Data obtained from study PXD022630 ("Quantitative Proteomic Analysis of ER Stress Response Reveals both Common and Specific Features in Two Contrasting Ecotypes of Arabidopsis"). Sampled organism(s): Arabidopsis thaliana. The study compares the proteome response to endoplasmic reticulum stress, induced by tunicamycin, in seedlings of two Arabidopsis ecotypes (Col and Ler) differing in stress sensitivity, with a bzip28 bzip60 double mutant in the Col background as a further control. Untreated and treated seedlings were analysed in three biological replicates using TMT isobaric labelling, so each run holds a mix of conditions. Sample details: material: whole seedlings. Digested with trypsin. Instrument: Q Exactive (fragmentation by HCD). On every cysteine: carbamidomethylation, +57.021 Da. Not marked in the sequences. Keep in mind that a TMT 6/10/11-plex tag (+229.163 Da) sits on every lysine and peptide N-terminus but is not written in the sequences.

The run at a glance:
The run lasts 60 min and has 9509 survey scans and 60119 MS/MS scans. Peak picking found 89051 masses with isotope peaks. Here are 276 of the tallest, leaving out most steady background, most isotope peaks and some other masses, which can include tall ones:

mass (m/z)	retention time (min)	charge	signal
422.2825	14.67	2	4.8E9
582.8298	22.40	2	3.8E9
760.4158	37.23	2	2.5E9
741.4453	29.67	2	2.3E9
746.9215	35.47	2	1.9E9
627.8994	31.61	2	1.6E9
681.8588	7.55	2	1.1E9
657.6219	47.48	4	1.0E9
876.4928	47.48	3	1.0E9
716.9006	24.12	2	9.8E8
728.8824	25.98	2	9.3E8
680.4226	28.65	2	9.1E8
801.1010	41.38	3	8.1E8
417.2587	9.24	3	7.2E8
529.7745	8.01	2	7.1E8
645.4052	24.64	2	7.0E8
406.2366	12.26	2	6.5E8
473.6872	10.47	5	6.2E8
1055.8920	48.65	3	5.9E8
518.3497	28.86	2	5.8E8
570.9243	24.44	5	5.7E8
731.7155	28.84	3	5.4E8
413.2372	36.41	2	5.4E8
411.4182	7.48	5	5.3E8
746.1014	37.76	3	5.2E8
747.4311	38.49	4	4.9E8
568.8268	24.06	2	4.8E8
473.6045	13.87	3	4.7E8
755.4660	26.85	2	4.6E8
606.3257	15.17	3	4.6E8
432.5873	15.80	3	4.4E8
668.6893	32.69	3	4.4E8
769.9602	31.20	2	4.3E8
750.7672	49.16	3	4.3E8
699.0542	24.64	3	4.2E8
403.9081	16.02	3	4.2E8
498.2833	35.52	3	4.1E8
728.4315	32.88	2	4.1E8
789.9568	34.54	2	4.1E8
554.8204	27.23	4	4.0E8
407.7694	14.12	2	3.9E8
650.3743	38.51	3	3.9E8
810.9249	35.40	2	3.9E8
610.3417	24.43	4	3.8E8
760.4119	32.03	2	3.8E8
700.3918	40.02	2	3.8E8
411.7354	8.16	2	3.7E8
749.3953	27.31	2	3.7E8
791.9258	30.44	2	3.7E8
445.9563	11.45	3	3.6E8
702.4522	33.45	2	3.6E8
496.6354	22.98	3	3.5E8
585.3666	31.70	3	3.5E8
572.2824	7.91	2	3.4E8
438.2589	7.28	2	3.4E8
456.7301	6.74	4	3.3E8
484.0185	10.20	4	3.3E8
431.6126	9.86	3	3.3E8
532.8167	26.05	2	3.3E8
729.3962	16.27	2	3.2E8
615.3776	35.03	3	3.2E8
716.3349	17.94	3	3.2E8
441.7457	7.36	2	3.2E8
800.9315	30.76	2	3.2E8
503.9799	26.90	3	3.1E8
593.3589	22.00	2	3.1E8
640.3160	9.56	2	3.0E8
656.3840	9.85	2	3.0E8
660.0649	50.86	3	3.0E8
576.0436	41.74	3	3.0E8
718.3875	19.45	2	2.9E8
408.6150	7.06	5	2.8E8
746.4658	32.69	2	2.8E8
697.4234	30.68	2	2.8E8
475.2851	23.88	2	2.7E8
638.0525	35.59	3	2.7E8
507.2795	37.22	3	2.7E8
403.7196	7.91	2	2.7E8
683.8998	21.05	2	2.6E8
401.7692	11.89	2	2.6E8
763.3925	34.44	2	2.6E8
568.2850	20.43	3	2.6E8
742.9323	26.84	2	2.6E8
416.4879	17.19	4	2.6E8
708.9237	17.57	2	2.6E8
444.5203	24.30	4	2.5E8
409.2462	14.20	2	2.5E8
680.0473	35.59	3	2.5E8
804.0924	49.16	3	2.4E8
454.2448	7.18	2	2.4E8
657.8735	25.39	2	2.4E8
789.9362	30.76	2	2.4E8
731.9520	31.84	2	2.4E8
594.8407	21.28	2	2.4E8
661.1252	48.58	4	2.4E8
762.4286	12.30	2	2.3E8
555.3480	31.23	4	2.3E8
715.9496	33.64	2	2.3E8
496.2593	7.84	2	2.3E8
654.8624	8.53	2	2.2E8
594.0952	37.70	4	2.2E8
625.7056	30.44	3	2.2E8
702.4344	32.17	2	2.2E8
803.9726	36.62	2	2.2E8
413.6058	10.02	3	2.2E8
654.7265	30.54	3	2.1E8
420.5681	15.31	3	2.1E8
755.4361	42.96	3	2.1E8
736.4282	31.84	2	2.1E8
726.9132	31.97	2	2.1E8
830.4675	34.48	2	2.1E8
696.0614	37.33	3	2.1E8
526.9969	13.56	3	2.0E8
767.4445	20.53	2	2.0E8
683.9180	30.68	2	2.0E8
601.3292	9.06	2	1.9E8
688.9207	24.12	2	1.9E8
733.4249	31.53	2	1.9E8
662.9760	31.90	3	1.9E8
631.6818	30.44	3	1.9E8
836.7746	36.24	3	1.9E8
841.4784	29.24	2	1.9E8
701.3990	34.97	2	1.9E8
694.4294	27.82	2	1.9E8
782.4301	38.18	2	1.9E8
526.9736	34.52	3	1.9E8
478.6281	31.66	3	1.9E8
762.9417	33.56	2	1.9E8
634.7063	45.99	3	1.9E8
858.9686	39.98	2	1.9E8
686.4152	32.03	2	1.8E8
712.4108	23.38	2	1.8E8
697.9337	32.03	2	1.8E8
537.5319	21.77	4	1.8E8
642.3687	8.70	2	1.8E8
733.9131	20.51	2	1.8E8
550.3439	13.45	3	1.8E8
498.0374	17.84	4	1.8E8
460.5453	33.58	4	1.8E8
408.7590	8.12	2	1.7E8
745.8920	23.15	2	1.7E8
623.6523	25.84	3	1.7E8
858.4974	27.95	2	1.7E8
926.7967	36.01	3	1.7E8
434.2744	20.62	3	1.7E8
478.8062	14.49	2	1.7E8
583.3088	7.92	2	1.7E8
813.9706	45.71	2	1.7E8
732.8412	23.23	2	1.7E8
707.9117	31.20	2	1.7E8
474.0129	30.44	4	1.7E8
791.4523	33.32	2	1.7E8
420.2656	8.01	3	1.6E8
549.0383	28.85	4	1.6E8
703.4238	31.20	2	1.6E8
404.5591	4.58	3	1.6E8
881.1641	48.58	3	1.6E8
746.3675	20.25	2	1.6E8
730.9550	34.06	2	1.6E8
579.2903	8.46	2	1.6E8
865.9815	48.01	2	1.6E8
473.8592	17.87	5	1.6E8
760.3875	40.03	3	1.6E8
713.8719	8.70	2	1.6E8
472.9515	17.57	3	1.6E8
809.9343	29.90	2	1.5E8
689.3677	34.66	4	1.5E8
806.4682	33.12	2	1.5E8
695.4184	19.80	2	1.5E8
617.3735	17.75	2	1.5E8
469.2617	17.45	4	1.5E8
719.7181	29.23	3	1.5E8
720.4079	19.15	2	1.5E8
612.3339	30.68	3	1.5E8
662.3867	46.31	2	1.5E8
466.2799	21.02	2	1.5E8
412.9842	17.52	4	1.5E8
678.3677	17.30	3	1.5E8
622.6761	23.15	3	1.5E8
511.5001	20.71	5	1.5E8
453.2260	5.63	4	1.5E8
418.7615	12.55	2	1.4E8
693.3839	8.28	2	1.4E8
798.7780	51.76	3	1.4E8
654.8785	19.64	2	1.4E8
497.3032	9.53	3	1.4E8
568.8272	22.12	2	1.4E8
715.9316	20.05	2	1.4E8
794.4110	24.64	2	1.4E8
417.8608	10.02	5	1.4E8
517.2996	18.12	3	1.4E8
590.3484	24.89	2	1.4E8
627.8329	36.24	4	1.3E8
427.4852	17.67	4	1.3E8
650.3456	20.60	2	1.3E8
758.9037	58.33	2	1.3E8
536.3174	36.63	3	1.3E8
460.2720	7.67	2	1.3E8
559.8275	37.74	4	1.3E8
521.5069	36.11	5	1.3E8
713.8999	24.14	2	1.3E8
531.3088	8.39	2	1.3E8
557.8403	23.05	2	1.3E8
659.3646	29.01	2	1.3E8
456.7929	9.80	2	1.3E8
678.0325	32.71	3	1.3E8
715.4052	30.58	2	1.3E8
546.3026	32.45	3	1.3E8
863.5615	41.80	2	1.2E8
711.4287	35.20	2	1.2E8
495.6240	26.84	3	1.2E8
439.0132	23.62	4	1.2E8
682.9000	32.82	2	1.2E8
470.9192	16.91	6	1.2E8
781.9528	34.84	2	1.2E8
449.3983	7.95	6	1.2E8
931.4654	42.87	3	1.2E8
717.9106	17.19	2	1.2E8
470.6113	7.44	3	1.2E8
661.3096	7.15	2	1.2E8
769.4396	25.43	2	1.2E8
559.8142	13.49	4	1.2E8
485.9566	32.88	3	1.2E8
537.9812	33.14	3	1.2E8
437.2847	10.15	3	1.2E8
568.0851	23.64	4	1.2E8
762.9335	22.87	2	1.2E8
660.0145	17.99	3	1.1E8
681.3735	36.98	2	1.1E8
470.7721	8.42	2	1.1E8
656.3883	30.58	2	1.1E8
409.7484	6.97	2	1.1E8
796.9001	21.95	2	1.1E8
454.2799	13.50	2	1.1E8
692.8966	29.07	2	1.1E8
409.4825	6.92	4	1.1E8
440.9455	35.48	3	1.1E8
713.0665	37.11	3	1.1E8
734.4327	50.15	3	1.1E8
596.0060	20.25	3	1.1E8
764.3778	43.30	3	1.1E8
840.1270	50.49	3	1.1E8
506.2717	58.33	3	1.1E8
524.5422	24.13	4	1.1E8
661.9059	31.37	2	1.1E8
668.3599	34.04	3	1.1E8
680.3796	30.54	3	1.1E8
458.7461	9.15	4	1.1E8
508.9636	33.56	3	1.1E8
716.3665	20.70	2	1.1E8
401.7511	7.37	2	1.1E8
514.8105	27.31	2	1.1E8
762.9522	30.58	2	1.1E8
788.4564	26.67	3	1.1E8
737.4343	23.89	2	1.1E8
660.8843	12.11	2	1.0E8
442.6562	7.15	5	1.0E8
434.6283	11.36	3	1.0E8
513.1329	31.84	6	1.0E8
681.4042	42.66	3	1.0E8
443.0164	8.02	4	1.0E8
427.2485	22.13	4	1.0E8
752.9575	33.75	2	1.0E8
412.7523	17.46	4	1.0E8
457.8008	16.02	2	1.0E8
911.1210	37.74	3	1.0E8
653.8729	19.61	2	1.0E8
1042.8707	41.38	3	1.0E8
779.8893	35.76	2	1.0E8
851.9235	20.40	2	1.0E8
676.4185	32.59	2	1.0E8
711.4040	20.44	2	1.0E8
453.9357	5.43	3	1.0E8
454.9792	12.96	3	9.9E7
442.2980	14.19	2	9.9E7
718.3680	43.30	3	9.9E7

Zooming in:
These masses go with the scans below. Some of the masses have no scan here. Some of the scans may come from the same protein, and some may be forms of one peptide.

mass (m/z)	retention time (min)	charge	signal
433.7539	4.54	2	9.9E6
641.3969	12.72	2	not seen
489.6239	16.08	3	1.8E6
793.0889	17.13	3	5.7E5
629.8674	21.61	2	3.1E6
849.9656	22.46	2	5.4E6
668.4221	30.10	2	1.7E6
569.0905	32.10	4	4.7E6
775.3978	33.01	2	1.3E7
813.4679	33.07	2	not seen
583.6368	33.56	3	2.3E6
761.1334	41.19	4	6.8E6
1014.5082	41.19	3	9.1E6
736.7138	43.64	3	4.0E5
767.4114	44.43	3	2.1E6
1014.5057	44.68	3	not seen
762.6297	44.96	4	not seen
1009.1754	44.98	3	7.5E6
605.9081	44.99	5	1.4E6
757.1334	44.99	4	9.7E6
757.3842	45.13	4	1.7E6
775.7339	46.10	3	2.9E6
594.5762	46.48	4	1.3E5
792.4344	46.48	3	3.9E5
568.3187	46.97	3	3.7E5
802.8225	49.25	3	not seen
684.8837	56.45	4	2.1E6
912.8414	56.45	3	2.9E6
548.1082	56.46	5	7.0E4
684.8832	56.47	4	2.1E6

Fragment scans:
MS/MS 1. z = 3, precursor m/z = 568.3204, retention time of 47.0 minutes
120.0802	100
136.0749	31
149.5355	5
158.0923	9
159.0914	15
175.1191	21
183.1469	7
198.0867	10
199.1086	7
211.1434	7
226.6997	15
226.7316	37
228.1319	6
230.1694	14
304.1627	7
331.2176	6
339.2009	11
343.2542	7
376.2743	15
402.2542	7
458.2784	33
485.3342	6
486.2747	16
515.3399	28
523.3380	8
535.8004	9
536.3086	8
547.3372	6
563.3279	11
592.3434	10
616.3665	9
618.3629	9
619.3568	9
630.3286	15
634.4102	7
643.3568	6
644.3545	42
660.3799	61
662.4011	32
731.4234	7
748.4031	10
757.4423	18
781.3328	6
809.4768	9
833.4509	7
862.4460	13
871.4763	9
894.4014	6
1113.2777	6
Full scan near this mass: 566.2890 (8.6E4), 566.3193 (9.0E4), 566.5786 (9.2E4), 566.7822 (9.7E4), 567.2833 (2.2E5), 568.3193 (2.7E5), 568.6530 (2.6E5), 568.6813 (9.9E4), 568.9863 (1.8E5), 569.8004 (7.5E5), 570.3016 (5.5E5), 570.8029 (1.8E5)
Assigned peaks: {"F immonium": 120.0802, "y1-NH3": 158.0923, "W immonium": 159.0914, "y1": 175.1191, "internal PL-CO": 183.1469, "internal PL": 211.1434, "internal LN": 228.1319, "whole tag": 230.1694, "internal PLQ": 339.2009, "b1": 343.2542, "b2": 458.2784, "internal PLQF": 486.2747, "y4": 563.3279, "a3": 616.3665, "y5-NH3": 643.3568, "b3": 644.3545, "y5": 660.3799, "y6": 731.4234, "b4": 757.4423, "b5": 871.4763}
Sequence: LDWLNTAPLQFR
Probability: 95%
Source protein: Protein SUPPRESSOR OF QUENCHING 1, chloroplastic (SOQ1, Q8VZ10)

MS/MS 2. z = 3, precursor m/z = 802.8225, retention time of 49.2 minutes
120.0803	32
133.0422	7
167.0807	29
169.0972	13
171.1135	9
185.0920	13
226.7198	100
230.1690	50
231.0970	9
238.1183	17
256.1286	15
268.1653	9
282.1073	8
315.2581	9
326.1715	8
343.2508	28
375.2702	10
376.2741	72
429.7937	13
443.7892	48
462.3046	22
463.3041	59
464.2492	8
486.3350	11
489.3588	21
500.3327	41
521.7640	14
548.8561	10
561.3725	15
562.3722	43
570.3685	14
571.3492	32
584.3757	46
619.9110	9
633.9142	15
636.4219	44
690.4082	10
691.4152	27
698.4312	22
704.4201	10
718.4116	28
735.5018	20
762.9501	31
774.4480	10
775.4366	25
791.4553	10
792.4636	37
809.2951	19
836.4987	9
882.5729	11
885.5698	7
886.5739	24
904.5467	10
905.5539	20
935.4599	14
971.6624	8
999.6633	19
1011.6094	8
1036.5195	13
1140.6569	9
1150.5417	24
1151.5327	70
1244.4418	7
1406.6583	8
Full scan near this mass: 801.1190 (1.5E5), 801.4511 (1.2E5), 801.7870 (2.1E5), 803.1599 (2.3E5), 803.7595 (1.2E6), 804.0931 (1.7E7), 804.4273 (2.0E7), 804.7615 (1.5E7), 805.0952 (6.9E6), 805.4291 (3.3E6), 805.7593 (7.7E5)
Assigned peaks: {"F immonium": 120.0803, "whole tag": 230.1690, "internal PAV": 268.1653, "y1": 376.2741, "b4^2": 443.7892, "y2": 489.3588, "b5^2": 500.3327, "b6^2": 548.8561, "b7^2": 584.3757, "b8^2": 633.9142, "y3": 636.4219, "b9^2": 698.4312, "y10^2": 704.4201, "y4": 735.5018, "b10^2": 762.9501, "b11^2": 836.4987, "y5": 882.5729, "b4": 886.5739, "a5": 971.6624, "b5": 999.6633, "y6": 1011.6094, "y7": 1140.6569}
Sequence: KIGEIPAVEEFVFLK
Probability: 99%
Source protein: D-3-phosphoglycerate dehydrogenase 1, chloroplastic (PGDH1, O49485)

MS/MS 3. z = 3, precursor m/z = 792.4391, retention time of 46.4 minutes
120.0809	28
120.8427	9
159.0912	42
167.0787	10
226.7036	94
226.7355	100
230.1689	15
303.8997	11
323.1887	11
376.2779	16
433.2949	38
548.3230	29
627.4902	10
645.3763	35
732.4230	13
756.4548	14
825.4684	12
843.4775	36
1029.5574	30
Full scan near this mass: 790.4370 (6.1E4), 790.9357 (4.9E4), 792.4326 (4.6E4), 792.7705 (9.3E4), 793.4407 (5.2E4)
Assigned peaks: {"F immonium": 120.0809, "W immonium": 159.0912, "whole tag": 230.1689, "y4^2": 323.1887, "y1": 376.2779, "y2": 433.2949, "y3": 548.3230, "y4": 645.3763, "y5": 732.4230, "b5": 756.4548, "b6-H2O": 825.4684, "b6": 843.4775, "b7": 1029.5574}
Sequence: ELGINSWPTFAVVSPN(+0.98)GK
Probability: 90%
Source protein: Protein SUPPRESSOR OF QUENCHING 1, chloroplastic (SOQ1, Q8VZ10)

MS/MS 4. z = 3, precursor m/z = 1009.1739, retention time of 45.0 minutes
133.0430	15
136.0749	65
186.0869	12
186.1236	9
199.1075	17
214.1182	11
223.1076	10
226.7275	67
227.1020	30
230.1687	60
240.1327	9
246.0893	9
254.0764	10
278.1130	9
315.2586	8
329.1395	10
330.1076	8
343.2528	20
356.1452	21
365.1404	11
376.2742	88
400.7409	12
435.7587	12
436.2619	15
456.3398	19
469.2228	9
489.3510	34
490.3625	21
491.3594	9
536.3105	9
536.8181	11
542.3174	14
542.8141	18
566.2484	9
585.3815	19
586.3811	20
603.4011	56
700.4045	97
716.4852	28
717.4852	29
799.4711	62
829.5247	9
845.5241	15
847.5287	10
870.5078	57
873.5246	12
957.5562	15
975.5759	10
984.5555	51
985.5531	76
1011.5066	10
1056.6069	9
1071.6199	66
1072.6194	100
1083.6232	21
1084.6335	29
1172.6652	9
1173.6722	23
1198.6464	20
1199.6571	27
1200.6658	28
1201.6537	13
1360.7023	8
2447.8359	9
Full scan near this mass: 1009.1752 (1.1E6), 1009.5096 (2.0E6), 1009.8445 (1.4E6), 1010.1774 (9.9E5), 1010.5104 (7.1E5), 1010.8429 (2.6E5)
Assigned peaks: {"C(cam) immonium": 133.0430, "Y immonium": 136.0749, "internal AN": 186.0869, "internal NV-CO": 186.1236, "internal TP": 199.1075, "internal NV": 214.1182, "internal PE": 227.1020, "whole tag": 230.1687, "internal NM": 246.0893, "internal YN": 278.1130, "a1": 315.2586, "internal NVD": 329.1395, "b1": 343.2528, "internal PEE": 356.1452, "internal SYN": 365.1404, "y1": 376.2742, "b2": 456.3398, "internal PEEL": 469.2228, "y2": 489.3510, "y2 13C": 490.3625, "y2 13C2": 491.3594, "y7^2": 536.3105, "y7^2 13C": 536.8181, "b3": 585.3815, "y3-NH3": 586.3811, "y3": 603.4011, "b4": 700.4045, "y4": 716.4852, "b5": 799.4711, "y5": 845.5241, "b6": 870.5078, "b7": 984.5555, "y7": 1071.6199, "b8": 1083.6232, "y8": 1172.6652, "b9": 1198.6464, "b9 13C": 1199.6571, "b9 13C2": 1200.6658, "b9 13C3": 1201.6537}
Sequence: LLEDVANVDCSYNMTPEELNIK
Probability: 99%
Source protein: D-3-phosphoglycerate dehydrogenase 1, chloroplastic (PGDH1, O49485)

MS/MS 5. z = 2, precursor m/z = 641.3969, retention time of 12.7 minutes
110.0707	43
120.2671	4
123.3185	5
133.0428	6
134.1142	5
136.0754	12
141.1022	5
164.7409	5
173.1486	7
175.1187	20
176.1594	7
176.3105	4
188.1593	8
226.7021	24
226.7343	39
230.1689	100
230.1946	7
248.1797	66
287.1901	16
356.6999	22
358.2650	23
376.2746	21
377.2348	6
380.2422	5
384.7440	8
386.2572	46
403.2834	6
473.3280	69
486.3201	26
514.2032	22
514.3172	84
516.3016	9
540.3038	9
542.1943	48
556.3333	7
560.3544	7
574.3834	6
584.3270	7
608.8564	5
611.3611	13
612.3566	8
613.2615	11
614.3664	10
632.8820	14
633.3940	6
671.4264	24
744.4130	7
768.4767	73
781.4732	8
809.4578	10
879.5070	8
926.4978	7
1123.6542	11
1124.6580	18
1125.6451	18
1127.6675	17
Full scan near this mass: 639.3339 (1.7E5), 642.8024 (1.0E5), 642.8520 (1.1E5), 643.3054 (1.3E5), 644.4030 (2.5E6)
Assigned peaks: {"whole tag": 230.1689, "b1": 287.1901, "a2": 358.2650, "y1": 376.2746, "y5^2": 384.7440, "b2": 386.2572, "y2": 473.3280, "a3": 486.3201, "b3": 514.3172, "y3": 574.3834, "b4": 611.3611, "b4 13C": 612.3566, "precursor-NH3^2": 632.8820, "precursor-NH3^2 13C": 633.3940, "y4": 671.4264, "y5": 768.4767, "a6": 781.4732, "b6": 809.4578, "y6-NH3": 879.5070}
Sequence: GVQPPTPK
Probability: 99%
Source protein: Protein SUPPRESSOR OF QUENCHING 1, chloroplastic (SOQ1, Q8VZ10)

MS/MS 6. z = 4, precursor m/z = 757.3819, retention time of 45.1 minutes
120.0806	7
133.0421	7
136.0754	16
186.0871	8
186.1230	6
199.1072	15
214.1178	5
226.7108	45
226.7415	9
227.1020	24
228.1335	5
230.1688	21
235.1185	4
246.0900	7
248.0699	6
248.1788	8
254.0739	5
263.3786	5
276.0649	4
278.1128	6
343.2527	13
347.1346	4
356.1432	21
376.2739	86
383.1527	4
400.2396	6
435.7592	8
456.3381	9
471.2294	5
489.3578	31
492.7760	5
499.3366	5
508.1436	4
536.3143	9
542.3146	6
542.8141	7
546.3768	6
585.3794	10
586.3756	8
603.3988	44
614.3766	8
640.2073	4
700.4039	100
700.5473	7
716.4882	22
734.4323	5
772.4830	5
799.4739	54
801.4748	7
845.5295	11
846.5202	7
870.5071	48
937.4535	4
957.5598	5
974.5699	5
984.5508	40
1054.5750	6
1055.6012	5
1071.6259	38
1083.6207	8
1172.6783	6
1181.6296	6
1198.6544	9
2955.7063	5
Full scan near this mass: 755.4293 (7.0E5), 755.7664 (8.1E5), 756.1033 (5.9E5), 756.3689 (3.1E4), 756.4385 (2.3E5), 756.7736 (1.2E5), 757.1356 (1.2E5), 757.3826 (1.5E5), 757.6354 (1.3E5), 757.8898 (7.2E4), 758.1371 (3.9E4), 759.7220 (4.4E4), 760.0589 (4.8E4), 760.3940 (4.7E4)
Assigned peaks: {"C(cam) immonium": 133.0421, "Y immonium": 136.0754, "internal AN": 186.0871, "internal NV-CO": 186.1230, "internal TP": 199.1072, "internal NV": 214.1178, "internal PE": 227.1020, "internal LN": 228.1335, "whole tag": 230.1688, "internal NM": 246.0900, "internal CS": 248.0699, "internal DC": 276.0649, "internal YN": 278.1128, "b1": 343.2527, "internal NMT": 347.1346, "internal PEE": 356.1432, "y1": 376.2739, "b2": 456.3381, "y2": 489.3578, "y7^2": 536.3143, "b3": 585.3794, "y3-NH3": 586.3756, "y3": 603.3988, "b4": 700.4039, "y4": 716.4882, "b5": 799.4739, "y5": 845.5295, "y5 13C": 846.5202, "b6": 870.5071, "y6": 974.5699, "b7": 984.5508, "y7": 1071.6259, "b8": 1083.6207, "y8": 1172.6783, "b9-NH3": 1181.6296, "b9": 1198.6544}
Sequence: LLEDVANVDCSYNMTPEELNIK selected as M+1
Probability: 65%
Not ruled out: LLEDVANVDCSYN(+0.98)MTPEELNIK (35%)
Source protein: D-3-phosphoglycerate dehydrogenase 1, chloroplastic (PGDH1, O49485)

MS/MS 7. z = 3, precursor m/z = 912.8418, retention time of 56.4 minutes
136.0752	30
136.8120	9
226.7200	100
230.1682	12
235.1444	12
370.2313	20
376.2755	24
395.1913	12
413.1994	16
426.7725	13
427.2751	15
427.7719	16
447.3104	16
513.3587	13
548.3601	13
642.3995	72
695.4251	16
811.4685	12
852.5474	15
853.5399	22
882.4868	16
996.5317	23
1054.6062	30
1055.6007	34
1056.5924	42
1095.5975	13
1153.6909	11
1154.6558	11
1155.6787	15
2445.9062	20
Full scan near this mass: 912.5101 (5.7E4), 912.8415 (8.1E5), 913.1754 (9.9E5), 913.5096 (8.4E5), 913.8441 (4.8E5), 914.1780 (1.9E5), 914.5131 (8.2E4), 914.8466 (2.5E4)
Assigned peaks: {"Y immonium": 136.0752, "whole tag": 230.1682, "y1": 376.2755, "internal PISD": 413.1994, "y2": 447.3104, "b3": 513.3587, "y3": 548.3601, "b4": 642.3995, "y4": 695.4251, "b6": 852.5474, "b8": 1054.6062, "b8 13C": 1055.6007, "b8 13C2": 1056.5924, "b9": 1153.6909}
Sequence: GIIEPISDVYVNLVNADFTAK
Probability: 90%
Source protein: D-3-phosphoglycerate dehydrogenase 1, chloroplastic (PGDH1, O49485)

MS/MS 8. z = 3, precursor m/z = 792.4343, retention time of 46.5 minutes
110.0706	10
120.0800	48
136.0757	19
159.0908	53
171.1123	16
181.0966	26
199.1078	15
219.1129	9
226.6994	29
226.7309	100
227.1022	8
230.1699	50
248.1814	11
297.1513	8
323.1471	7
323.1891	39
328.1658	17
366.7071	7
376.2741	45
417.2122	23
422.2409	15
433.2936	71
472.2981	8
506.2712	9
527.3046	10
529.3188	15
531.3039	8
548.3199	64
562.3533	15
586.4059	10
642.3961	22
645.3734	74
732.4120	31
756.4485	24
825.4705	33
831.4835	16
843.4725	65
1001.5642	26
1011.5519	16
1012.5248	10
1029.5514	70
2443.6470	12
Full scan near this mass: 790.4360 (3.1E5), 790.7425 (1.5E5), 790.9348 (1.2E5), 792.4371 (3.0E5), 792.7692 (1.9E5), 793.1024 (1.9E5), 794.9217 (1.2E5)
The same precursor as scan 3 and at about the same time. Recurring here: that scan's b6, b7, y1, y2, y3, y4, y4^2 and y5.
Assigned peaks: {"F immonium": 120.0800, "W immonium": 159.0908, "internal LG": 171.1123, "internal PT-H2O": 181.0966, "internal PT": 199.1078, "internal FA": 219.1129, "whole tag": 230.1699, "y4^2": 323.1891, "y5^2": 366.7071, "y1": 376.2741, "internal PTFA": 417.2122, "y2": 433.2936, "b2": 472.2981, "b3": 529.3188, "y3-NH3": 531.3039, "y3": 548.3199, "b4": 642.3961, "y4": 645.3734, "y5": 732.4120, "b5": 756.4485, "b6-H2O": 825.4705, "y6": 831.4835, "b6": 843.4725, "y8": 1001.5642, "b7-H2O": 1011.5519, "b7-NH3": 1012.5248, "b7": 1029.5514}
Sequence: ELGINSWPTFAVVSPN(+0.98)GK
Probability: 99%
Source protein: Protein SUPPRESSOR OF QUENCHING 1, chloroplastic (SOQ1, Q8VZ10)

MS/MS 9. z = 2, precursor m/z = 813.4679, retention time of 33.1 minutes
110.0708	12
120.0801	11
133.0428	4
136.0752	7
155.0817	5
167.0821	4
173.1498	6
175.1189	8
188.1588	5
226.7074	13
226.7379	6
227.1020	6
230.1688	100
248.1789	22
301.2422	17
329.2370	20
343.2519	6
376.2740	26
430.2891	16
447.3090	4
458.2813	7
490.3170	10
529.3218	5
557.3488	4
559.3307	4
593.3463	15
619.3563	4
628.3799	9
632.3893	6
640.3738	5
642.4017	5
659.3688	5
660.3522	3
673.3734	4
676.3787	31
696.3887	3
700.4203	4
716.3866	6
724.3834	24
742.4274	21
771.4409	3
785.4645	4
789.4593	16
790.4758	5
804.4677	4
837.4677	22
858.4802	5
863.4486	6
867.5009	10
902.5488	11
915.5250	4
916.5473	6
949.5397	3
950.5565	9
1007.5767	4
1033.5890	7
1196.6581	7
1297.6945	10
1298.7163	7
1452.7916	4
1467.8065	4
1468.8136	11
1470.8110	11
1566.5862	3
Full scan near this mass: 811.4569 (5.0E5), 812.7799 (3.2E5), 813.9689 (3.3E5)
Assigned peaks: {"Y immonium": 136.0752, "whole tag": 230.1688, "a1": 301.2422, "b1": 329.2370, "y1": 376.2740, "b2": 430.2891, "y2": 490.3170, "b3": 593.3463, "y3": 619.3563, "y4": 676.3787, "a4": 696.3887, "b4": 724.3834, "y5-H2O": 771.4409, "y5": 789.4593, "y5 13C": 790.4758, "precursor-H2O^2": 804.4677, "b5": 837.4677, "y6": 902.5488, "b6": 950.5565, "b7": 1007.5767, "y7": 1033.5890, "y8": 1196.6581, "y9": 1297.6945, "y9 13C": 1298.7163}
Sequence: VTYMLIGENK
Probability: 99%
Source protein: Aldose 1-epimerase (T23J7.130, Q9STT3)

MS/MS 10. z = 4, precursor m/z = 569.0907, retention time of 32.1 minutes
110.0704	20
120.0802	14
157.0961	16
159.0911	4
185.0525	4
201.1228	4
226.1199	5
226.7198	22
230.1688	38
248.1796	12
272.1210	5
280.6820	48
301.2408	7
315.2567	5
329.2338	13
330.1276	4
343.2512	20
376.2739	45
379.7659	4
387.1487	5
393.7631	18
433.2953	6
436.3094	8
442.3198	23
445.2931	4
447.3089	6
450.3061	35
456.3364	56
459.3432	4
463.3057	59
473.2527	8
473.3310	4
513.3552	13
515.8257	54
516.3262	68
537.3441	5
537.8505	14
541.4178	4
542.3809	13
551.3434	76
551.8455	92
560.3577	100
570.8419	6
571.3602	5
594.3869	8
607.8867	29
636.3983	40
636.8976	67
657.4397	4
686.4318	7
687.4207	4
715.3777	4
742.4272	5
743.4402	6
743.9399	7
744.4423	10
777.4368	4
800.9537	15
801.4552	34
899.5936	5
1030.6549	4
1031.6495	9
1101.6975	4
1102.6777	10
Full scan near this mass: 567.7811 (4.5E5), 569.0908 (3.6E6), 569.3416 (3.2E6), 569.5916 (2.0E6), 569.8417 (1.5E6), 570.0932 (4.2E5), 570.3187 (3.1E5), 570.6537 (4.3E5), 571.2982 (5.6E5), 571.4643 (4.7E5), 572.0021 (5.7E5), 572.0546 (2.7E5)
Assigned peaks: {"internal GV": 157.0961, "whole tag": 230.1688, "internal GVD": 272.1210, "y3^2": 280.6820, "internal VDD": 330.1276, "y1": 376.2739, "internal GVDD": 387.1487, "b3^2": 393.7631, "y2-H2O": 445.2931, "b4^2": 450.3061, "y2": 463.3057, "b5^2": 515.8257, "b5^2 13C": 516.3262, "b6^2": 551.3434, "b6^2 13C": 551.8455, "y3": 560.3577, "b7^2": 607.8867, "b8^2": 636.3983, "b10^2": 743.4402, "b10^2 13C": 743.9399, "b10^2 13C2": 744.4423, "b11^2": 800.9537, "b4": 899.5936, "b5": 1030.6549}
Sequence: KQAIMAIGVDDIPSK
Probability: 99%
Source protein: D-3-phosphoglycerate dehydrogenase 1, chloroplastic (PGDH1, O49485)

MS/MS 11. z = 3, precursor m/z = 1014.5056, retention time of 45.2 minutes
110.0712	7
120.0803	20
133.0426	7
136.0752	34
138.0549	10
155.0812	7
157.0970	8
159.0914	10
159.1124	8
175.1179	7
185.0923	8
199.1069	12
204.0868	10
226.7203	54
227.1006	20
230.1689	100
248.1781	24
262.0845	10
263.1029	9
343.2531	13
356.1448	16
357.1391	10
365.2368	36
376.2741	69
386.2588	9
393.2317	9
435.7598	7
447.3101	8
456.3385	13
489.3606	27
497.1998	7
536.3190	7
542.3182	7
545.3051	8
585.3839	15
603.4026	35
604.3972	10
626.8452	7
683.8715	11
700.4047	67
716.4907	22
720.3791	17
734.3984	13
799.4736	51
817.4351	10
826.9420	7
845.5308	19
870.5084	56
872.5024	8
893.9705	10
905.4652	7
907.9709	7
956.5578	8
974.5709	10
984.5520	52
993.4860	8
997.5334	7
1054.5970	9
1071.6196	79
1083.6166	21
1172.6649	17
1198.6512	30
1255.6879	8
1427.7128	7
Relative to scan 4, this peptide measures about 16.00 Da heavier. The peaks in common include scan 4's y1, y2, y3, y4, y5, y7, y7^2 and y8.
Assigned peaks: {"C(cam) immonium": 133.0426, "Y immonium": 136.0752, "internal TP": 199.1069, "internal PE": 227.1006, "whole tag": 230.1689, "internal NM(+15.99)": 262.0845, "b1": 343.2531, "internal PEE": 356.1448, "y1": 376.2741, "b2": 456.3385, "y2": 489.3606, "y7^2": 536.3190, "b3": 585.3839, "y3": 603.4026, "y3 13C": 604.3972, "b4": 700.4047, "y4": 716.4907, "b5": 799.4736, "y5": 845.5308, "b6": 870.5084, "y6-H2O": 956.5578, "y6": 974.5709, "b7": 984.5520, "y7-NH3": 1054.5970, "y7": 1071.6196, "b8": 1083.6166, "y8": 1172.6649, "b9": 1198.6512, "b11-H2O": 1427.7128}
Sequence: LLEDVANVDCSYNM(+15.99)TPEELNIK
Probability: 99%
Source protein: D-3-phosphoglycerate dehydrogenase 1, chloroplastic (PGDH1, O49485)

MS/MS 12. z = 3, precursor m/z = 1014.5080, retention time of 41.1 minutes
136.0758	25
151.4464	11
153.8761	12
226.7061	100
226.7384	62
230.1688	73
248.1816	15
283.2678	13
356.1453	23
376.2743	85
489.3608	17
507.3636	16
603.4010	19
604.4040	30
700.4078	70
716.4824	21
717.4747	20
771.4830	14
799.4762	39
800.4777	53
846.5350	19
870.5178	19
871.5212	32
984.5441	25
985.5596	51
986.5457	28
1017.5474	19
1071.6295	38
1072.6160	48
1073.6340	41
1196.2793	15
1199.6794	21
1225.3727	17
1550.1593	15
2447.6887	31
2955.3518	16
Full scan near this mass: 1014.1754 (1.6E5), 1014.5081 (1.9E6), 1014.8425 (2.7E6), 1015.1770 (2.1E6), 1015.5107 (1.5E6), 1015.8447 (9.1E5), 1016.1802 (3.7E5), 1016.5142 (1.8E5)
The same precursor as scan 11, but 4 min earlier. Recurring here: scan 11's b5, b6, b7, y1, y2, y3, y4 and y7.
Assigned peaks: {"Y immonium": 136.0758, "whole tag": 230.1688, "internal PEE": 356.1453, "y1": 376.2743, "y2": 489.3608, "y3": 603.4010, "b4": 700.4078, "y4": 716.4824, "a5": 771.4830, "b5": 799.4762, "b6": 870.5178, "b7": 984.5441, "y7": 1071.6295, "y7 13C": 1072.6160, "y7 13C2": 1073.6340}
Sequence: LLEDVANVDCSYNM(+15.99)TPEELNIK
Probability: 90%
Source protein: D-3-phosphoglycerate dehydrogenase 1, chloroplastic (PGDH1, O49485)

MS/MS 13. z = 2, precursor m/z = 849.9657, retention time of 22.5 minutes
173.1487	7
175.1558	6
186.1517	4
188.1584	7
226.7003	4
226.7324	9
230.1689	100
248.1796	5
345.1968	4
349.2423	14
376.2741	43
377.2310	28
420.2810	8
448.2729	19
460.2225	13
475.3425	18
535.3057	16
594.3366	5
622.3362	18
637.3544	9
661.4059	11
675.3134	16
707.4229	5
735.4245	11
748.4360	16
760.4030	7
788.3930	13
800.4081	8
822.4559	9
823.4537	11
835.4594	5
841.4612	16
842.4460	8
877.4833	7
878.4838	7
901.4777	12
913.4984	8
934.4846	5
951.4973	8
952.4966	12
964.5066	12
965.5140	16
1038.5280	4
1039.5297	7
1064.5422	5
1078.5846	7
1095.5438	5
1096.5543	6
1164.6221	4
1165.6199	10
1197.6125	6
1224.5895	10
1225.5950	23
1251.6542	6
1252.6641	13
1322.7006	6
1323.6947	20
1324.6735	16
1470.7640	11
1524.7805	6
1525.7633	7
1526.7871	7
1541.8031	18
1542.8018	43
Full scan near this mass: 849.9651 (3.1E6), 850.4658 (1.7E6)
Assigned peaks: {"whole tag": 230.1689, "a1": 349.2423, "y1": 376.2741, "b1": 377.2310, "a2": 420.2810, "b2": 448.2729, "y2": 475.3425, "b3": 535.3057, "a4": 594.3366, "b4": 622.3362, "y4": 661.4059, "a5": 707.4229, "b5": 735.4245, "y5": 748.4360, "b6": 822.4559, "precursor-NH3^2": 841.4612, "y6": 877.4833, "y6 13C": 878.4838, "b7": 951.4973, "y7": 964.5066, "b8": 1038.5280, "b9": 1095.5438, "y9": 1164.6221, "b10": 1224.5895, "y10": 1251.6542, "y11": 1322.7006}
Sequence: FASSLSESGEVK
Probability: 99%
Source protein: D-3-phosphoglycerate dehydrogenase 1, chloroplastic (PGDH1, O49485)
Probable co-eluting peptide: DDTNILYTCK, charge 2, m/z 850.95; its peaks: b2 460.2225, y3 637.3544, b4 675.3134, b5 788.3930, y4 800.4081, b6 901.4777, y5 913.4984, b7 1064.5422

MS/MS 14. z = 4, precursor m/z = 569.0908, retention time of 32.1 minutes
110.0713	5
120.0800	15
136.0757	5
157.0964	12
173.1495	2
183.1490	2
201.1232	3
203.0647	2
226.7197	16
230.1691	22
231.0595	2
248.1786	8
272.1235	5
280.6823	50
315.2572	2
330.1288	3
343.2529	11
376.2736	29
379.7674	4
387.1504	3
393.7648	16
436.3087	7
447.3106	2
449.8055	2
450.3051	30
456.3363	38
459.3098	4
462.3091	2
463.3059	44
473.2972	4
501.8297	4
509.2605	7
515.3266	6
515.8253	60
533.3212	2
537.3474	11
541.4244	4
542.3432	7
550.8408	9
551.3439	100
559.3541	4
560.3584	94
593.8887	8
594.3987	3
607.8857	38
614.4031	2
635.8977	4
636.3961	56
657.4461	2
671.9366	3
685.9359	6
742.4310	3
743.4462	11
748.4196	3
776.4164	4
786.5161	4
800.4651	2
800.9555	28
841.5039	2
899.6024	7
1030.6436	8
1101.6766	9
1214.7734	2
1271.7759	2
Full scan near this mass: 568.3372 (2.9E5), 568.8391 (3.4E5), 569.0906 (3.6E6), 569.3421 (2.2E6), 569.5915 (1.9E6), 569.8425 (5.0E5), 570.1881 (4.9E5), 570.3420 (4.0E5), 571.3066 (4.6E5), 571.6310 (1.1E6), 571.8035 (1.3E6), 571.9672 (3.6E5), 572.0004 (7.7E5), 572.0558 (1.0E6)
The same precursor as scan 10 and at about the same time. Shared peaks include scan 10's b7^2, b8^2, b10^2, b11^2, y1, y2, y3 and y3^2.
Assigned peaks: {"internal GV": 157.0964, "internal DD-CO": 203.0647, "whole tag": 230.1691, "internal DD": 231.0595, "internal GVD": 272.1235, "y3^2": 280.6823, "internal VDD": 330.1288, "y1": 376.2736, "internal GVDD": 387.1504, "b3^2": 393.7648, "b4^2": 450.3051, "y2": 463.3059, "b5^2": 515.8253, "y3-H2O": 542.3432, "b6^2": 551.3439, "y3": 560.3584, "b7^2": 607.8857, "b8^2": 636.3961, "b9^2": 685.9359, "b10^2": 743.4462, "b3": 786.5161, "b11^2": 800.9555, "b4": 899.6024, "b5": 1030.6436, "b6": 1101.6766, "b7": 1214.7734, "b8": 1271.7759}
Sequence: KQAIMAIGVDDIPSK
Probability: 99%
Source protein: D-3-phosphoglycerate dehydrogenase 1, chloroplastic (PGDH1, O49485)

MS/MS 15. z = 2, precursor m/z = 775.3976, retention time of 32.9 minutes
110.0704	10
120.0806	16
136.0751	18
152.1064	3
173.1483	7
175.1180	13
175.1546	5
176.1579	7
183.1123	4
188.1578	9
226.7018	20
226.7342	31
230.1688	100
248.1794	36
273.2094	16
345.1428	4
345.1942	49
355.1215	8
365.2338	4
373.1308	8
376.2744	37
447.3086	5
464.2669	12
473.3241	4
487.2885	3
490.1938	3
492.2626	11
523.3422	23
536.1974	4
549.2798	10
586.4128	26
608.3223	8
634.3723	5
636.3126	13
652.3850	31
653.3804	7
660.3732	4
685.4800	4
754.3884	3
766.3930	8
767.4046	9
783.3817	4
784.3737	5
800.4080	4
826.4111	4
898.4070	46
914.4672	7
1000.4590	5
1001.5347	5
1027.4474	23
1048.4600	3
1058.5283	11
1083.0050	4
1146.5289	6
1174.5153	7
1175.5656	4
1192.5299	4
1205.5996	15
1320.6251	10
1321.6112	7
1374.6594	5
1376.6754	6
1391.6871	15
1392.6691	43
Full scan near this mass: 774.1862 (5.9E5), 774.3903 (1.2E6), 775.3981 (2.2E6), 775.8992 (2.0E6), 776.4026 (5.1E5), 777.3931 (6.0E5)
Assigned peaks: {"H immonium": 110.0704, "F immonium": 120.0806, "whole tag": 230.1688, "b1": 345.1942, "y1": 376.2744, "a3": 487.2885, "y2": 523.3422, "b4-H2O": 634.3723, "b4": 652.3850, "b4 13C": 653.3804, "precursor-H2O^2": 766.3930, "y4": 767.4046, "b5": 783.3817, "b6": 898.4070, "b7": 1027.4474, "a8": 1146.5289, "b8": 1174.5153, "y8": 1205.5996}
Sequence: DGLHMDEFK
Probability: 90%
Source protein: Serine/threonine protein phosphatase 2A regulatory subunit B''alpha (B''ALPHA, Q9XGR4)

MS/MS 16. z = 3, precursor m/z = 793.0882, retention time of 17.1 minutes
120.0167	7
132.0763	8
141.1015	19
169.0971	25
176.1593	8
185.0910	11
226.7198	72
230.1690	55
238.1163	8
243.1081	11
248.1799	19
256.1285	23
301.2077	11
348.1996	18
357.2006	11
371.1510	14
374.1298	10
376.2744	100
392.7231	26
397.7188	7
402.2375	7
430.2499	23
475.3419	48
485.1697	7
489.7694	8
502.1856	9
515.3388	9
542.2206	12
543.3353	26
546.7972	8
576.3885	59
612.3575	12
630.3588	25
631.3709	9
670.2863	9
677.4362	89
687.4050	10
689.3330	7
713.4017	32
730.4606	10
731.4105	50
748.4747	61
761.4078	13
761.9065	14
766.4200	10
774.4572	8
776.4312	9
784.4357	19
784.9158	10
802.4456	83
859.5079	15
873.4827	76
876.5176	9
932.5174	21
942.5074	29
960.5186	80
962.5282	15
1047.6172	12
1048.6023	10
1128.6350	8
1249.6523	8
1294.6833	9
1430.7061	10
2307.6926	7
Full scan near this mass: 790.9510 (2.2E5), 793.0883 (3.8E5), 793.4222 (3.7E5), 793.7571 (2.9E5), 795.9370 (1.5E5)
Assigned peaks: {"internal PA-CO": 141.1015, "internal PA": 169.0971, "internal SP": 185.0910, "whole tag": 230.1690, "internal ASP-H2O": 238.1163, "internal NQ": 243.1081, "internal ASP": 256.1285, "b1": 301.2077, "internal PASN(+0.98)": 371.1510, "internal SN(+0.98)GN": 374.1298, "y1": 376.2744, "b2": 430.2499, "y2": 475.3419, "a3": 515.3388, "internal PASN(+0.98)GN": 542.2206, "b3": 543.3353, "y3": 576.3885, "b4-H2O": 612.3575, "b4": 630.3588, "b4 13C": 631.3709, "y4": 677.4362, "b5-H2O": 713.4017, "y5-H2O": 730.4606, "b5": 731.4105, "y5": 748.4747, "a6": 774.4572, "b6-H2O": 784.4357, "b6": 802.4456, "y6-NH3": 859.5079, "b7": 873.4827, "a8": 932.5174, "b8-H2O": 942.5074, "b8": 960.5186, "y10": 1249.6523}
Sequence: AELSTAASPASN(+0.98)GNQATTVK
Probability: 80%
Not ruled out: AELSTAASPASNGN(+0.98)QATTVK (10%)
Source protein: DNA topoisomerase (At4g31210, F4JRX3)

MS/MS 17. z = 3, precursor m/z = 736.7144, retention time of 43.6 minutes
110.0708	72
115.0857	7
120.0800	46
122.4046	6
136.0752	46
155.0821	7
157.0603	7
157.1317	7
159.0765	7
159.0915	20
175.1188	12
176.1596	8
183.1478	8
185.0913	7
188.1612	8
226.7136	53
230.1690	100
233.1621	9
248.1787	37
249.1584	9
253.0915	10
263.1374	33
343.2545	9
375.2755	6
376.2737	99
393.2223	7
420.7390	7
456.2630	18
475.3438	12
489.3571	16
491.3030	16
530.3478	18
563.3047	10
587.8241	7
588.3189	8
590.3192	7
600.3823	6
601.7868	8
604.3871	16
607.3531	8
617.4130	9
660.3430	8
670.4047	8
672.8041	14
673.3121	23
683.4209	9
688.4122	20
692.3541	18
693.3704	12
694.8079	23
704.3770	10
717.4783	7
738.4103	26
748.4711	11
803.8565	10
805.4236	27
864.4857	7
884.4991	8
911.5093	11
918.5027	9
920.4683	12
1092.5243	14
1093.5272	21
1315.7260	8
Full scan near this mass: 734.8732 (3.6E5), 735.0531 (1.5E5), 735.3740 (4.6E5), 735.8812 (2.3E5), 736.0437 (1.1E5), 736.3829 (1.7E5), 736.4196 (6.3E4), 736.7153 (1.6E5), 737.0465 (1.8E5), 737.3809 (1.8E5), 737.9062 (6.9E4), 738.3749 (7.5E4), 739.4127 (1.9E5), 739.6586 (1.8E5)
Assigned peaks: {"H immonium": 110.0708, "F immonium": 120.0800, "W immonium": 159.0915, "whole tag": 230.1690, "y1": 376.2737, "y2": 491.3030, "b2": 563.3047, "y3": 604.3871, "b9^2": 672.8041, "b3": 692.3541, "y4": 717.4783, "b4": 805.4236, "b5": 920.4683, "b7": 1092.5243}
Sequence: FWELDGDHDFLIDK
Probability: 99%
Source protein: Serine/threonine protein phosphatase 2A regulatory subunit B''alpha (B''ALPHA, Q9XGR4)

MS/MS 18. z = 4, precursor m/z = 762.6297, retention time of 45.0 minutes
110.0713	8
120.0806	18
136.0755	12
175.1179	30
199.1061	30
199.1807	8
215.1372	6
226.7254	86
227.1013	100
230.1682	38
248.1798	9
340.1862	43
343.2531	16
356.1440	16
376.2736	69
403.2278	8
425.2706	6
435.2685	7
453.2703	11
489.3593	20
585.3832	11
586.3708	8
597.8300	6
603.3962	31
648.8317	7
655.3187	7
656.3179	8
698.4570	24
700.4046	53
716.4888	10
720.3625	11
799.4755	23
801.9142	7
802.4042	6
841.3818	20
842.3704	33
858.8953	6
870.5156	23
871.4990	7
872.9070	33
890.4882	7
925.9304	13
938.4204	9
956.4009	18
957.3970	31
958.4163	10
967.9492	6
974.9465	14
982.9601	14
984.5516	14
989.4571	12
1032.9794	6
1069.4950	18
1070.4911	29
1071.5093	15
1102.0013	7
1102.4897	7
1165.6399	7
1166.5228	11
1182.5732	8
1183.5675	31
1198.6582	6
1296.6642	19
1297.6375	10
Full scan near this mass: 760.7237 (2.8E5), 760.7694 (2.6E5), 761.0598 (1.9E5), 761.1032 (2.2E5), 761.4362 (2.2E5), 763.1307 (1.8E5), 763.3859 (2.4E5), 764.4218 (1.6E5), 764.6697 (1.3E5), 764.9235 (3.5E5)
Relative to scan 4, the neutral mass is about 21.99 Da heavier. Recurring here: that scan's b5, b6, b7, b9, y1, y2, y3 and y4.
Assigned peaks: {"Y immonium": 136.0755, "whole tag": 230.1682, "b1": 343.2531, "y1": 376.2736, "y2": 489.3593, "b3": 585.3832, "y3-NH3": 586.3708, "y8^2": 597.8300, "y3": 603.3962, "b4": 700.4046, "y4": 716.4888, "y10^2": 720.3625, "b5": 799.4755, "y11^2": 801.9142, "y11^2 13C": 802.4042, "b6": 870.5156, "y14^2": 982.9601, "b7": 984.5516, "b9": 1198.6582}
Sequence: LLEDVANVDCSYNMTPEELNIK + a sodium ion in place of a proton (+21.982 Da) (site open)
Probability: 90%
Source protein: D-3-phosphoglycerate dehydrogenase 1, chloroplastic (PGDH1, O49485)

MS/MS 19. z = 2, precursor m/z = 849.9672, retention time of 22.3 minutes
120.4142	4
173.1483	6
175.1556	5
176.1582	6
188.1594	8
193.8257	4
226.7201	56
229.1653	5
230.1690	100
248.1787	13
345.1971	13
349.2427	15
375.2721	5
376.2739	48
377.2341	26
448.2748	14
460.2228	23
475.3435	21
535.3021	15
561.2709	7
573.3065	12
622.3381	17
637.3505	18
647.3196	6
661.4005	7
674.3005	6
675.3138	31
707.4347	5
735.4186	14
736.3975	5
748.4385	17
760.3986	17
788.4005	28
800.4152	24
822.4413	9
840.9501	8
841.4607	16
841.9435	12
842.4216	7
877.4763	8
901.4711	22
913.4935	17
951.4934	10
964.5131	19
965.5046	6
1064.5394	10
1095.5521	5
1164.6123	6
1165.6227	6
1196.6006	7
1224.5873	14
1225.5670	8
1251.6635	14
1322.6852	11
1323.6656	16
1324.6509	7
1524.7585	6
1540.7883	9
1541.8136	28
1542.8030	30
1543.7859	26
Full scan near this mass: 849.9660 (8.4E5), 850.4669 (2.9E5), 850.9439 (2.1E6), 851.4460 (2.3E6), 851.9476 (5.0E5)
Same precursor as scan 13 and at about the same time. Recurring here: scan 13's y2, y4, y5, y6, y7, y9, y10 and y11.
Assigned peaks: {"whole tag": 230.1690, "a1": 349.2427, "y1": 376.2739, "b1": 377.2341, "b2": 448.2748, "y2": 475.3435, "b3": 535.3021, "b4": 622.3381, "y4": 661.4005, "a5": 707.4347, "b5": 735.4186, "y5": 748.4385, "b6": 822.4413, "precursor-H2O^2": 840.9501, "precursor-NH3^2": 841.4607, "y6": 877.4763, "b7": 951.4934, "y7": 964.5131, "y7 13C": 965.5046, "b9": 1095.5521, "y9": 1164.6123, "y9 13C": 1165.6227, "a10": 1196.6006, "b10": 1224.5873, "y10": 1251.6635, "y11": 1322.6852, "b11": 1323.6656, "b11 13C": 1324.6509}
Sequence: FASSLSESGEVK
Probability: 99%
Source protein: D-3-phosphoglycerate dehydrogenase 1, chloroplastic (PGDH1, O49485)
Probable co-eluting peptide: DDTNILYTCK, charge 2, m/z 850.95; its peaks: b2 460.2228, b3 561.2709, y3 637.3505, b4 675.3138, b5 788.4005, y4 800.4152, b6 901.4711, y5 913.4935, b7 1064.5394

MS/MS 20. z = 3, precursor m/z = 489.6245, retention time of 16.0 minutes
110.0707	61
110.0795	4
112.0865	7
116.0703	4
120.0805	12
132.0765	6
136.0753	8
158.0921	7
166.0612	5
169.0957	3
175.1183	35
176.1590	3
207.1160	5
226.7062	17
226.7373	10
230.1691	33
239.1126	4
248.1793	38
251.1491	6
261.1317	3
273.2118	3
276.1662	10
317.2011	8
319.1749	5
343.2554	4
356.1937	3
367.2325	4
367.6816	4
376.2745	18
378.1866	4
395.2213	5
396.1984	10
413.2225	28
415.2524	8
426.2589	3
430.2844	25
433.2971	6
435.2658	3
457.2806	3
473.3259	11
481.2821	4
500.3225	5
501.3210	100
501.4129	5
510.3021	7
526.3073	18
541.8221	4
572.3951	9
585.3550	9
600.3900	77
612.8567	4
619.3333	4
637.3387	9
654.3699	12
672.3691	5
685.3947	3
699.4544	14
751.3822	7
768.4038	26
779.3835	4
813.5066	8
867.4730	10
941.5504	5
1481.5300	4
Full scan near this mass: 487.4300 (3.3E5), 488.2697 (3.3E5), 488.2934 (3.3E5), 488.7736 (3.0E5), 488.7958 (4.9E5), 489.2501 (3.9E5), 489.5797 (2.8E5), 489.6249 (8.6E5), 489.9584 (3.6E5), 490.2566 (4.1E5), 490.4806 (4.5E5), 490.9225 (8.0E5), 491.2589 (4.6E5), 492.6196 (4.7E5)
Assigned peaks: {"H immonium": 110.0707, "R-NH3 immonium": 112.0865, "y1-NH3": 158.0921, "y1": 175.1183, "y3^2": 207.1160, "whole tag": 230.1691, "internal HT": 239.1126, "internal IH": 251.1491, "y2": 276.1662, "b1": 317.2011, "y5-NH3^2": 319.1749, "internal NQI": 356.1937, "y3-H2O": 395.2213, "y3-NH3": 396.1984, "y3": 413.2225, "b2": 430.2844, "a3": 473.3259, "b3": 501.3210, "y4": 526.3073, "a4": 572.3951, "b4": 600.3900, "y5-NH3": 637.3387, "y5": 654.3699, "b5": 699.4544, "y6-NH3": 751.3822, "y6": 768.4038, "b6": 813.5066, "y7": 867.4730, "b7": 941.5504}
Sequence: SLAVVNQIHTR
Probability: 99%
Source protein: Ubiquitin C-terminal hydrolase 12 (UBP12, Q9FPT1)

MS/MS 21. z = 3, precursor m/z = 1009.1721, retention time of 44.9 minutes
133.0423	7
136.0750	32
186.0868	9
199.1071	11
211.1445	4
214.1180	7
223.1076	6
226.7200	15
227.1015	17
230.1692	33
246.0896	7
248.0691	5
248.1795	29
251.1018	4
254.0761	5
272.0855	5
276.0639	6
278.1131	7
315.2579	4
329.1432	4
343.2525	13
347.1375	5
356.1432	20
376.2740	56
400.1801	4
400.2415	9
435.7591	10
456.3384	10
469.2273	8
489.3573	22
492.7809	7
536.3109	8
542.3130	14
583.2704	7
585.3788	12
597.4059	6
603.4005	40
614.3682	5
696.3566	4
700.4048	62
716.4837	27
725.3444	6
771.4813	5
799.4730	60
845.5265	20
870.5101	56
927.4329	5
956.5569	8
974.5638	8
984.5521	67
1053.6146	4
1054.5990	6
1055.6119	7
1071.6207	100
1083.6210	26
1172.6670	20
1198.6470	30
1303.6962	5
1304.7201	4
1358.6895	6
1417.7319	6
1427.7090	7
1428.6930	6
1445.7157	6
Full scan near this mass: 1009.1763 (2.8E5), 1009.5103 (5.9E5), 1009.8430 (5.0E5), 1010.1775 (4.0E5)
Same precursor as scan 4 and at about the same time. Shared peaks include that scan's y1, y2, y3, y4, y5, y7, y7^2 and y8.
Assigned peaks: {"C(cam) immonium": 133.0423, "Y immonium": 136.0750, "internal AN": 186.0868, "internal TP": 199.1071, "internal NV": 214.1180, "internal SY-CO": 223.1076, "internal PE": 227.1015, "whole tag": 230.1692, "internal NM": 246.0896, "internal CS": 248.0691, "internal SY": 251.1018, "internal DC": 276.0639, "internal YN": 278.1131, "a1": 315.2579, "internal NVD": 329.1432, "b1": 343.2525, "internal NMT": 347.1375, "internal PEE": 356.1432, "y1": 376.2740, "internal DVAN": 400.1801, "b2": 456.3384, "internal PEEL": 469.2273, "y2": 489.3573, "y7^2": 536.3109, "internal PEELN": 583.2704, "b3": 585.3788, "y3": 603.4005, "internal PEELNI": 696.3566, "b4": 700.4048, "y4": 716.4837, "a5": 771.4813, "b5": 799.4730, "y5": 845.5265, "b6": 870.5101, "y6-H2O": 956.5569, "y6": 974.5638, "b7": 984.5521, "y7-H2O": 1053.6146, "y7-NH3": 1054.5990, "a8": 1055.6119, "y7": 1071.6207, "b8": 1083.6210, "y8": 1172.6670, "b9": 1198.6470, "y9": 1303.6962, "y9 13C": 1304.7201, "a11": 1417.7319, "b11-H2O": 1427.7090, "b11-NH3": 1428.6930, "b11": 1445.7157}
Sequence: LLEDVANVDCSYNMTPEELNIK
Probability: 99%
Source protein: D-3-phosphoglycerate dehydrogenase 1, chloroplastic (PGDH1, O49485)

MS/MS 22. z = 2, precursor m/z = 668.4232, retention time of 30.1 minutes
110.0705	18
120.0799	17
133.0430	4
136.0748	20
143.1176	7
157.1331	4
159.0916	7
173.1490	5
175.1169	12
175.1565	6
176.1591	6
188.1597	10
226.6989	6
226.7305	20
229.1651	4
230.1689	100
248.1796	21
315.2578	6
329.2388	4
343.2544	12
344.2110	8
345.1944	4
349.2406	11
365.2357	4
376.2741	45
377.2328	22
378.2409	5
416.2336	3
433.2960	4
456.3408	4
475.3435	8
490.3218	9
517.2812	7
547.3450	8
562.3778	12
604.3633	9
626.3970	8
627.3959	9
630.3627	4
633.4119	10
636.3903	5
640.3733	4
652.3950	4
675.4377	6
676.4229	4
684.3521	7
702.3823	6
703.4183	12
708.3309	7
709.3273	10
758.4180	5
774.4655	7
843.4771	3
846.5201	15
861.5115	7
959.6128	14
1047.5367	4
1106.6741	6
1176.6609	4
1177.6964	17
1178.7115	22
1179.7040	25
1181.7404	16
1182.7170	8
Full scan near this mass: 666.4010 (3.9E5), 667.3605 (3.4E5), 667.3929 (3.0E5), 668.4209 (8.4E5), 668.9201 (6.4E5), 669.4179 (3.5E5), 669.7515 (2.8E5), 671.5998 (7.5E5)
Assigned peaks: {"F immonium": 120.0799, "whole tag": 230.1689, "a1": 349.2406, "y1": 376.2741, "b1": 377.2328, "b1 13C": 378.2409, "y2": 475.3435, "b2": 490.3218, "b3": 547.3450, "y3": 562.3778, "b4": 604.3633, "y4": 633.4119, "a5": 675.4377, "b5": 703.4183, "b6": 774.4655, "b7-H2O": 843.4771, "y7": 846.5201, "b7": 861.5115, "y8": 959.6128}
Sequence: FLGGVASVK
Probability: 99%
Source protein: Protein SUPPRESSOR OF QUENCHING 1, chloroplastic (SOQ1, Q8VZ10)

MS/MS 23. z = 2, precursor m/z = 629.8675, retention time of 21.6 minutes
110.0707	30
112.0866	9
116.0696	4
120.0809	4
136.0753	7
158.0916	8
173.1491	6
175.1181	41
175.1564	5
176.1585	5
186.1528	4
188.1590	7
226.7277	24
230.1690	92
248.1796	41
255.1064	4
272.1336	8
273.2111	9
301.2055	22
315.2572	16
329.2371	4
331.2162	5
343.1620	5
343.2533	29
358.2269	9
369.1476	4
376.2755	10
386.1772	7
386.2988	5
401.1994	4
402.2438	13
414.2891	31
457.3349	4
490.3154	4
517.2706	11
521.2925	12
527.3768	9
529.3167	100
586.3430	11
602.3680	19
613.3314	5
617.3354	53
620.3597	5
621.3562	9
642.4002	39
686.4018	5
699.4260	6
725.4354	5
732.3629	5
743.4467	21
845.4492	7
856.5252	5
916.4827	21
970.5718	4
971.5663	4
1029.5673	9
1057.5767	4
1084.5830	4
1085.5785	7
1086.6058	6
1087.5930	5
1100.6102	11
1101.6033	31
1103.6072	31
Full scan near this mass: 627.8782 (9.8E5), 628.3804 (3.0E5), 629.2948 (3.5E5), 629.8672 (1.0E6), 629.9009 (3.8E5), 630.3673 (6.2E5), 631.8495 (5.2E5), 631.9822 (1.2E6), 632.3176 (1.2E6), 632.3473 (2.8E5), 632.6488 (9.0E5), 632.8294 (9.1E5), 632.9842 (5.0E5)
Assigned peaks: {"R-NH3 immonium": 112.0866, "y1-NH3": 158.0916, "y1": 175.1181, "whole tag": 230.1690, "y2-NH3": 272.1336, "a1": 315.2572, "b1": 343.2533, "y3-NH3": 386.1772, "a2": 386.2988, "internal AIDT": 401.1994, "b2": 414.2891, "b3": 527.3768, "y5": 617.3354, "precursor-NH3^2": 621.3562, "b4": 642.4002, "b5-H2O": 725.4354, "y6": 732.3629, "b5": 743.4467, "y7": 845.4492, "b6": 856.5252, "y8": 916.4827, "b7": 970.5718, "b7 13C": 971.5663}
Sequence: LAIDTLNNR
Probability: 99%
Source protein: Protein SUPPRESSOR OF QUENCHING 1, chloroplastic (SOQ1, Q8VZ10)

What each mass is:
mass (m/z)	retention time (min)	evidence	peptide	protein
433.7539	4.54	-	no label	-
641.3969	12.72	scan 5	GVQPPTPK	SOQ1
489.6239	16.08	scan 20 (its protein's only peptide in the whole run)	SLAVVNQIHTR	UBP12 (rests on one peptide)
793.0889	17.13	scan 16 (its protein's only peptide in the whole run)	AELSTAASPASN(+0.98)GNQATTVK (uncertain)	DNA topoisomerase (F4JRX3) (rests on one peptide)
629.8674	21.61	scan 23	LAIDTLNNR	SOQ1
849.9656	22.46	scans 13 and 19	FASSLSESGEVK	PGDH1
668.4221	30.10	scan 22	FLGGVASVK	SOQ1
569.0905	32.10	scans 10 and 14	KQAIMAIGVDDIPSK	PGDH1
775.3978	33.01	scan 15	DGLHMDEFK	B''ALPHA
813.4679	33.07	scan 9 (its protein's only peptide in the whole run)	VTYMLIGENK	T23J7.130 (rests on one peptide)
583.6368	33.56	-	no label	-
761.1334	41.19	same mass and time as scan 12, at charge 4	LLEDVANVDCSYNM(+15.99)TPEELNIK	PGDH1
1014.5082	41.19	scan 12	LLEDVANVDCSYNM(+15.99)TPEELNIK	PGDH1
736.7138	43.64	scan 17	FWELDGDHDFLIDK	B''ALPHA
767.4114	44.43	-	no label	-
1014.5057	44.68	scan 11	LLEDVANVDCSYNM(+15.99)TPEELNIK	PGDH1
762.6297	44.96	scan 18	LLEDVANVDCSYNMTPEELNIK with a sodium ion in place of a proton (+21.982 Da) (unlocalised)	PGDH1
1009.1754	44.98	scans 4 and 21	LLEDVANVDCSYNMTPEELNIK	PGDH1
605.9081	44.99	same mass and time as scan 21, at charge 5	LLEDVANVDCSYNMTPEELNIK	PGDH1
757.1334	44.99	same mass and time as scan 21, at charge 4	LLEDVANVDCSYNMTPEELNIK	PGDH1
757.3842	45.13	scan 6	LLEDVANVDCSYNMTPEELNIK selected as M+1 (uncertain)	PGDH1
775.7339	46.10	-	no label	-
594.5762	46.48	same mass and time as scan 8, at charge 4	ELGINSWPTFAVVSPN(+0.98)GK	SOQ1
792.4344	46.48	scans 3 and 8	ELGINSWPTFAVVSPN(+0.98)GK	SOQ1
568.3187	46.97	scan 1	LDWLNTAPLQFR	SOQ1
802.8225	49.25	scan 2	KIGEIPAVEEFVFLK	PGDH1
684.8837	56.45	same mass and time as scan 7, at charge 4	GIIEPISDVYVNLVNADFTAK	PGDH1
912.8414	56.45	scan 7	GIIEPISDVYVNLVNADFTAK	PGDH1
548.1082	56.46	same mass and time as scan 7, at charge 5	GIIEPISDVYVNLVNADFTAK	PGDH1
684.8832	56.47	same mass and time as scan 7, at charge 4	GIIEPISDVYVNLVNADFTAK	PGDH1

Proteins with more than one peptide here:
- Scans 1, 3, 5, 8, 22 and 23: 5 peptides of Protein SUPPRESSOR OF QUENCHING 1, chloroplastic (SOQ1, Q8VZ10). These scans cover residues 123-131, 403-414, 496-513, 572-580 and 901-908 of its 1055 residues.
- Scans 2, 4, 6, 7, 10, 11, 12, 13, 14, 18, 19 and 21: 5 peptides of D-3-phosphoglycerate dehydrogenase 1, chloroplastic (PGDH1, O49485). These scans cover residues 77-98, 437-457, 492-503, 569-583 and 588-602 of its 603 residues.
- Scans 15 and 17: 2 peptides of Serine/threonine protein phosphatase 2A regulatory subunit B''alpha (B''ALPHA, Q9XGR4). These scans cover residues 160-168 and 326-339 of its 538 residues.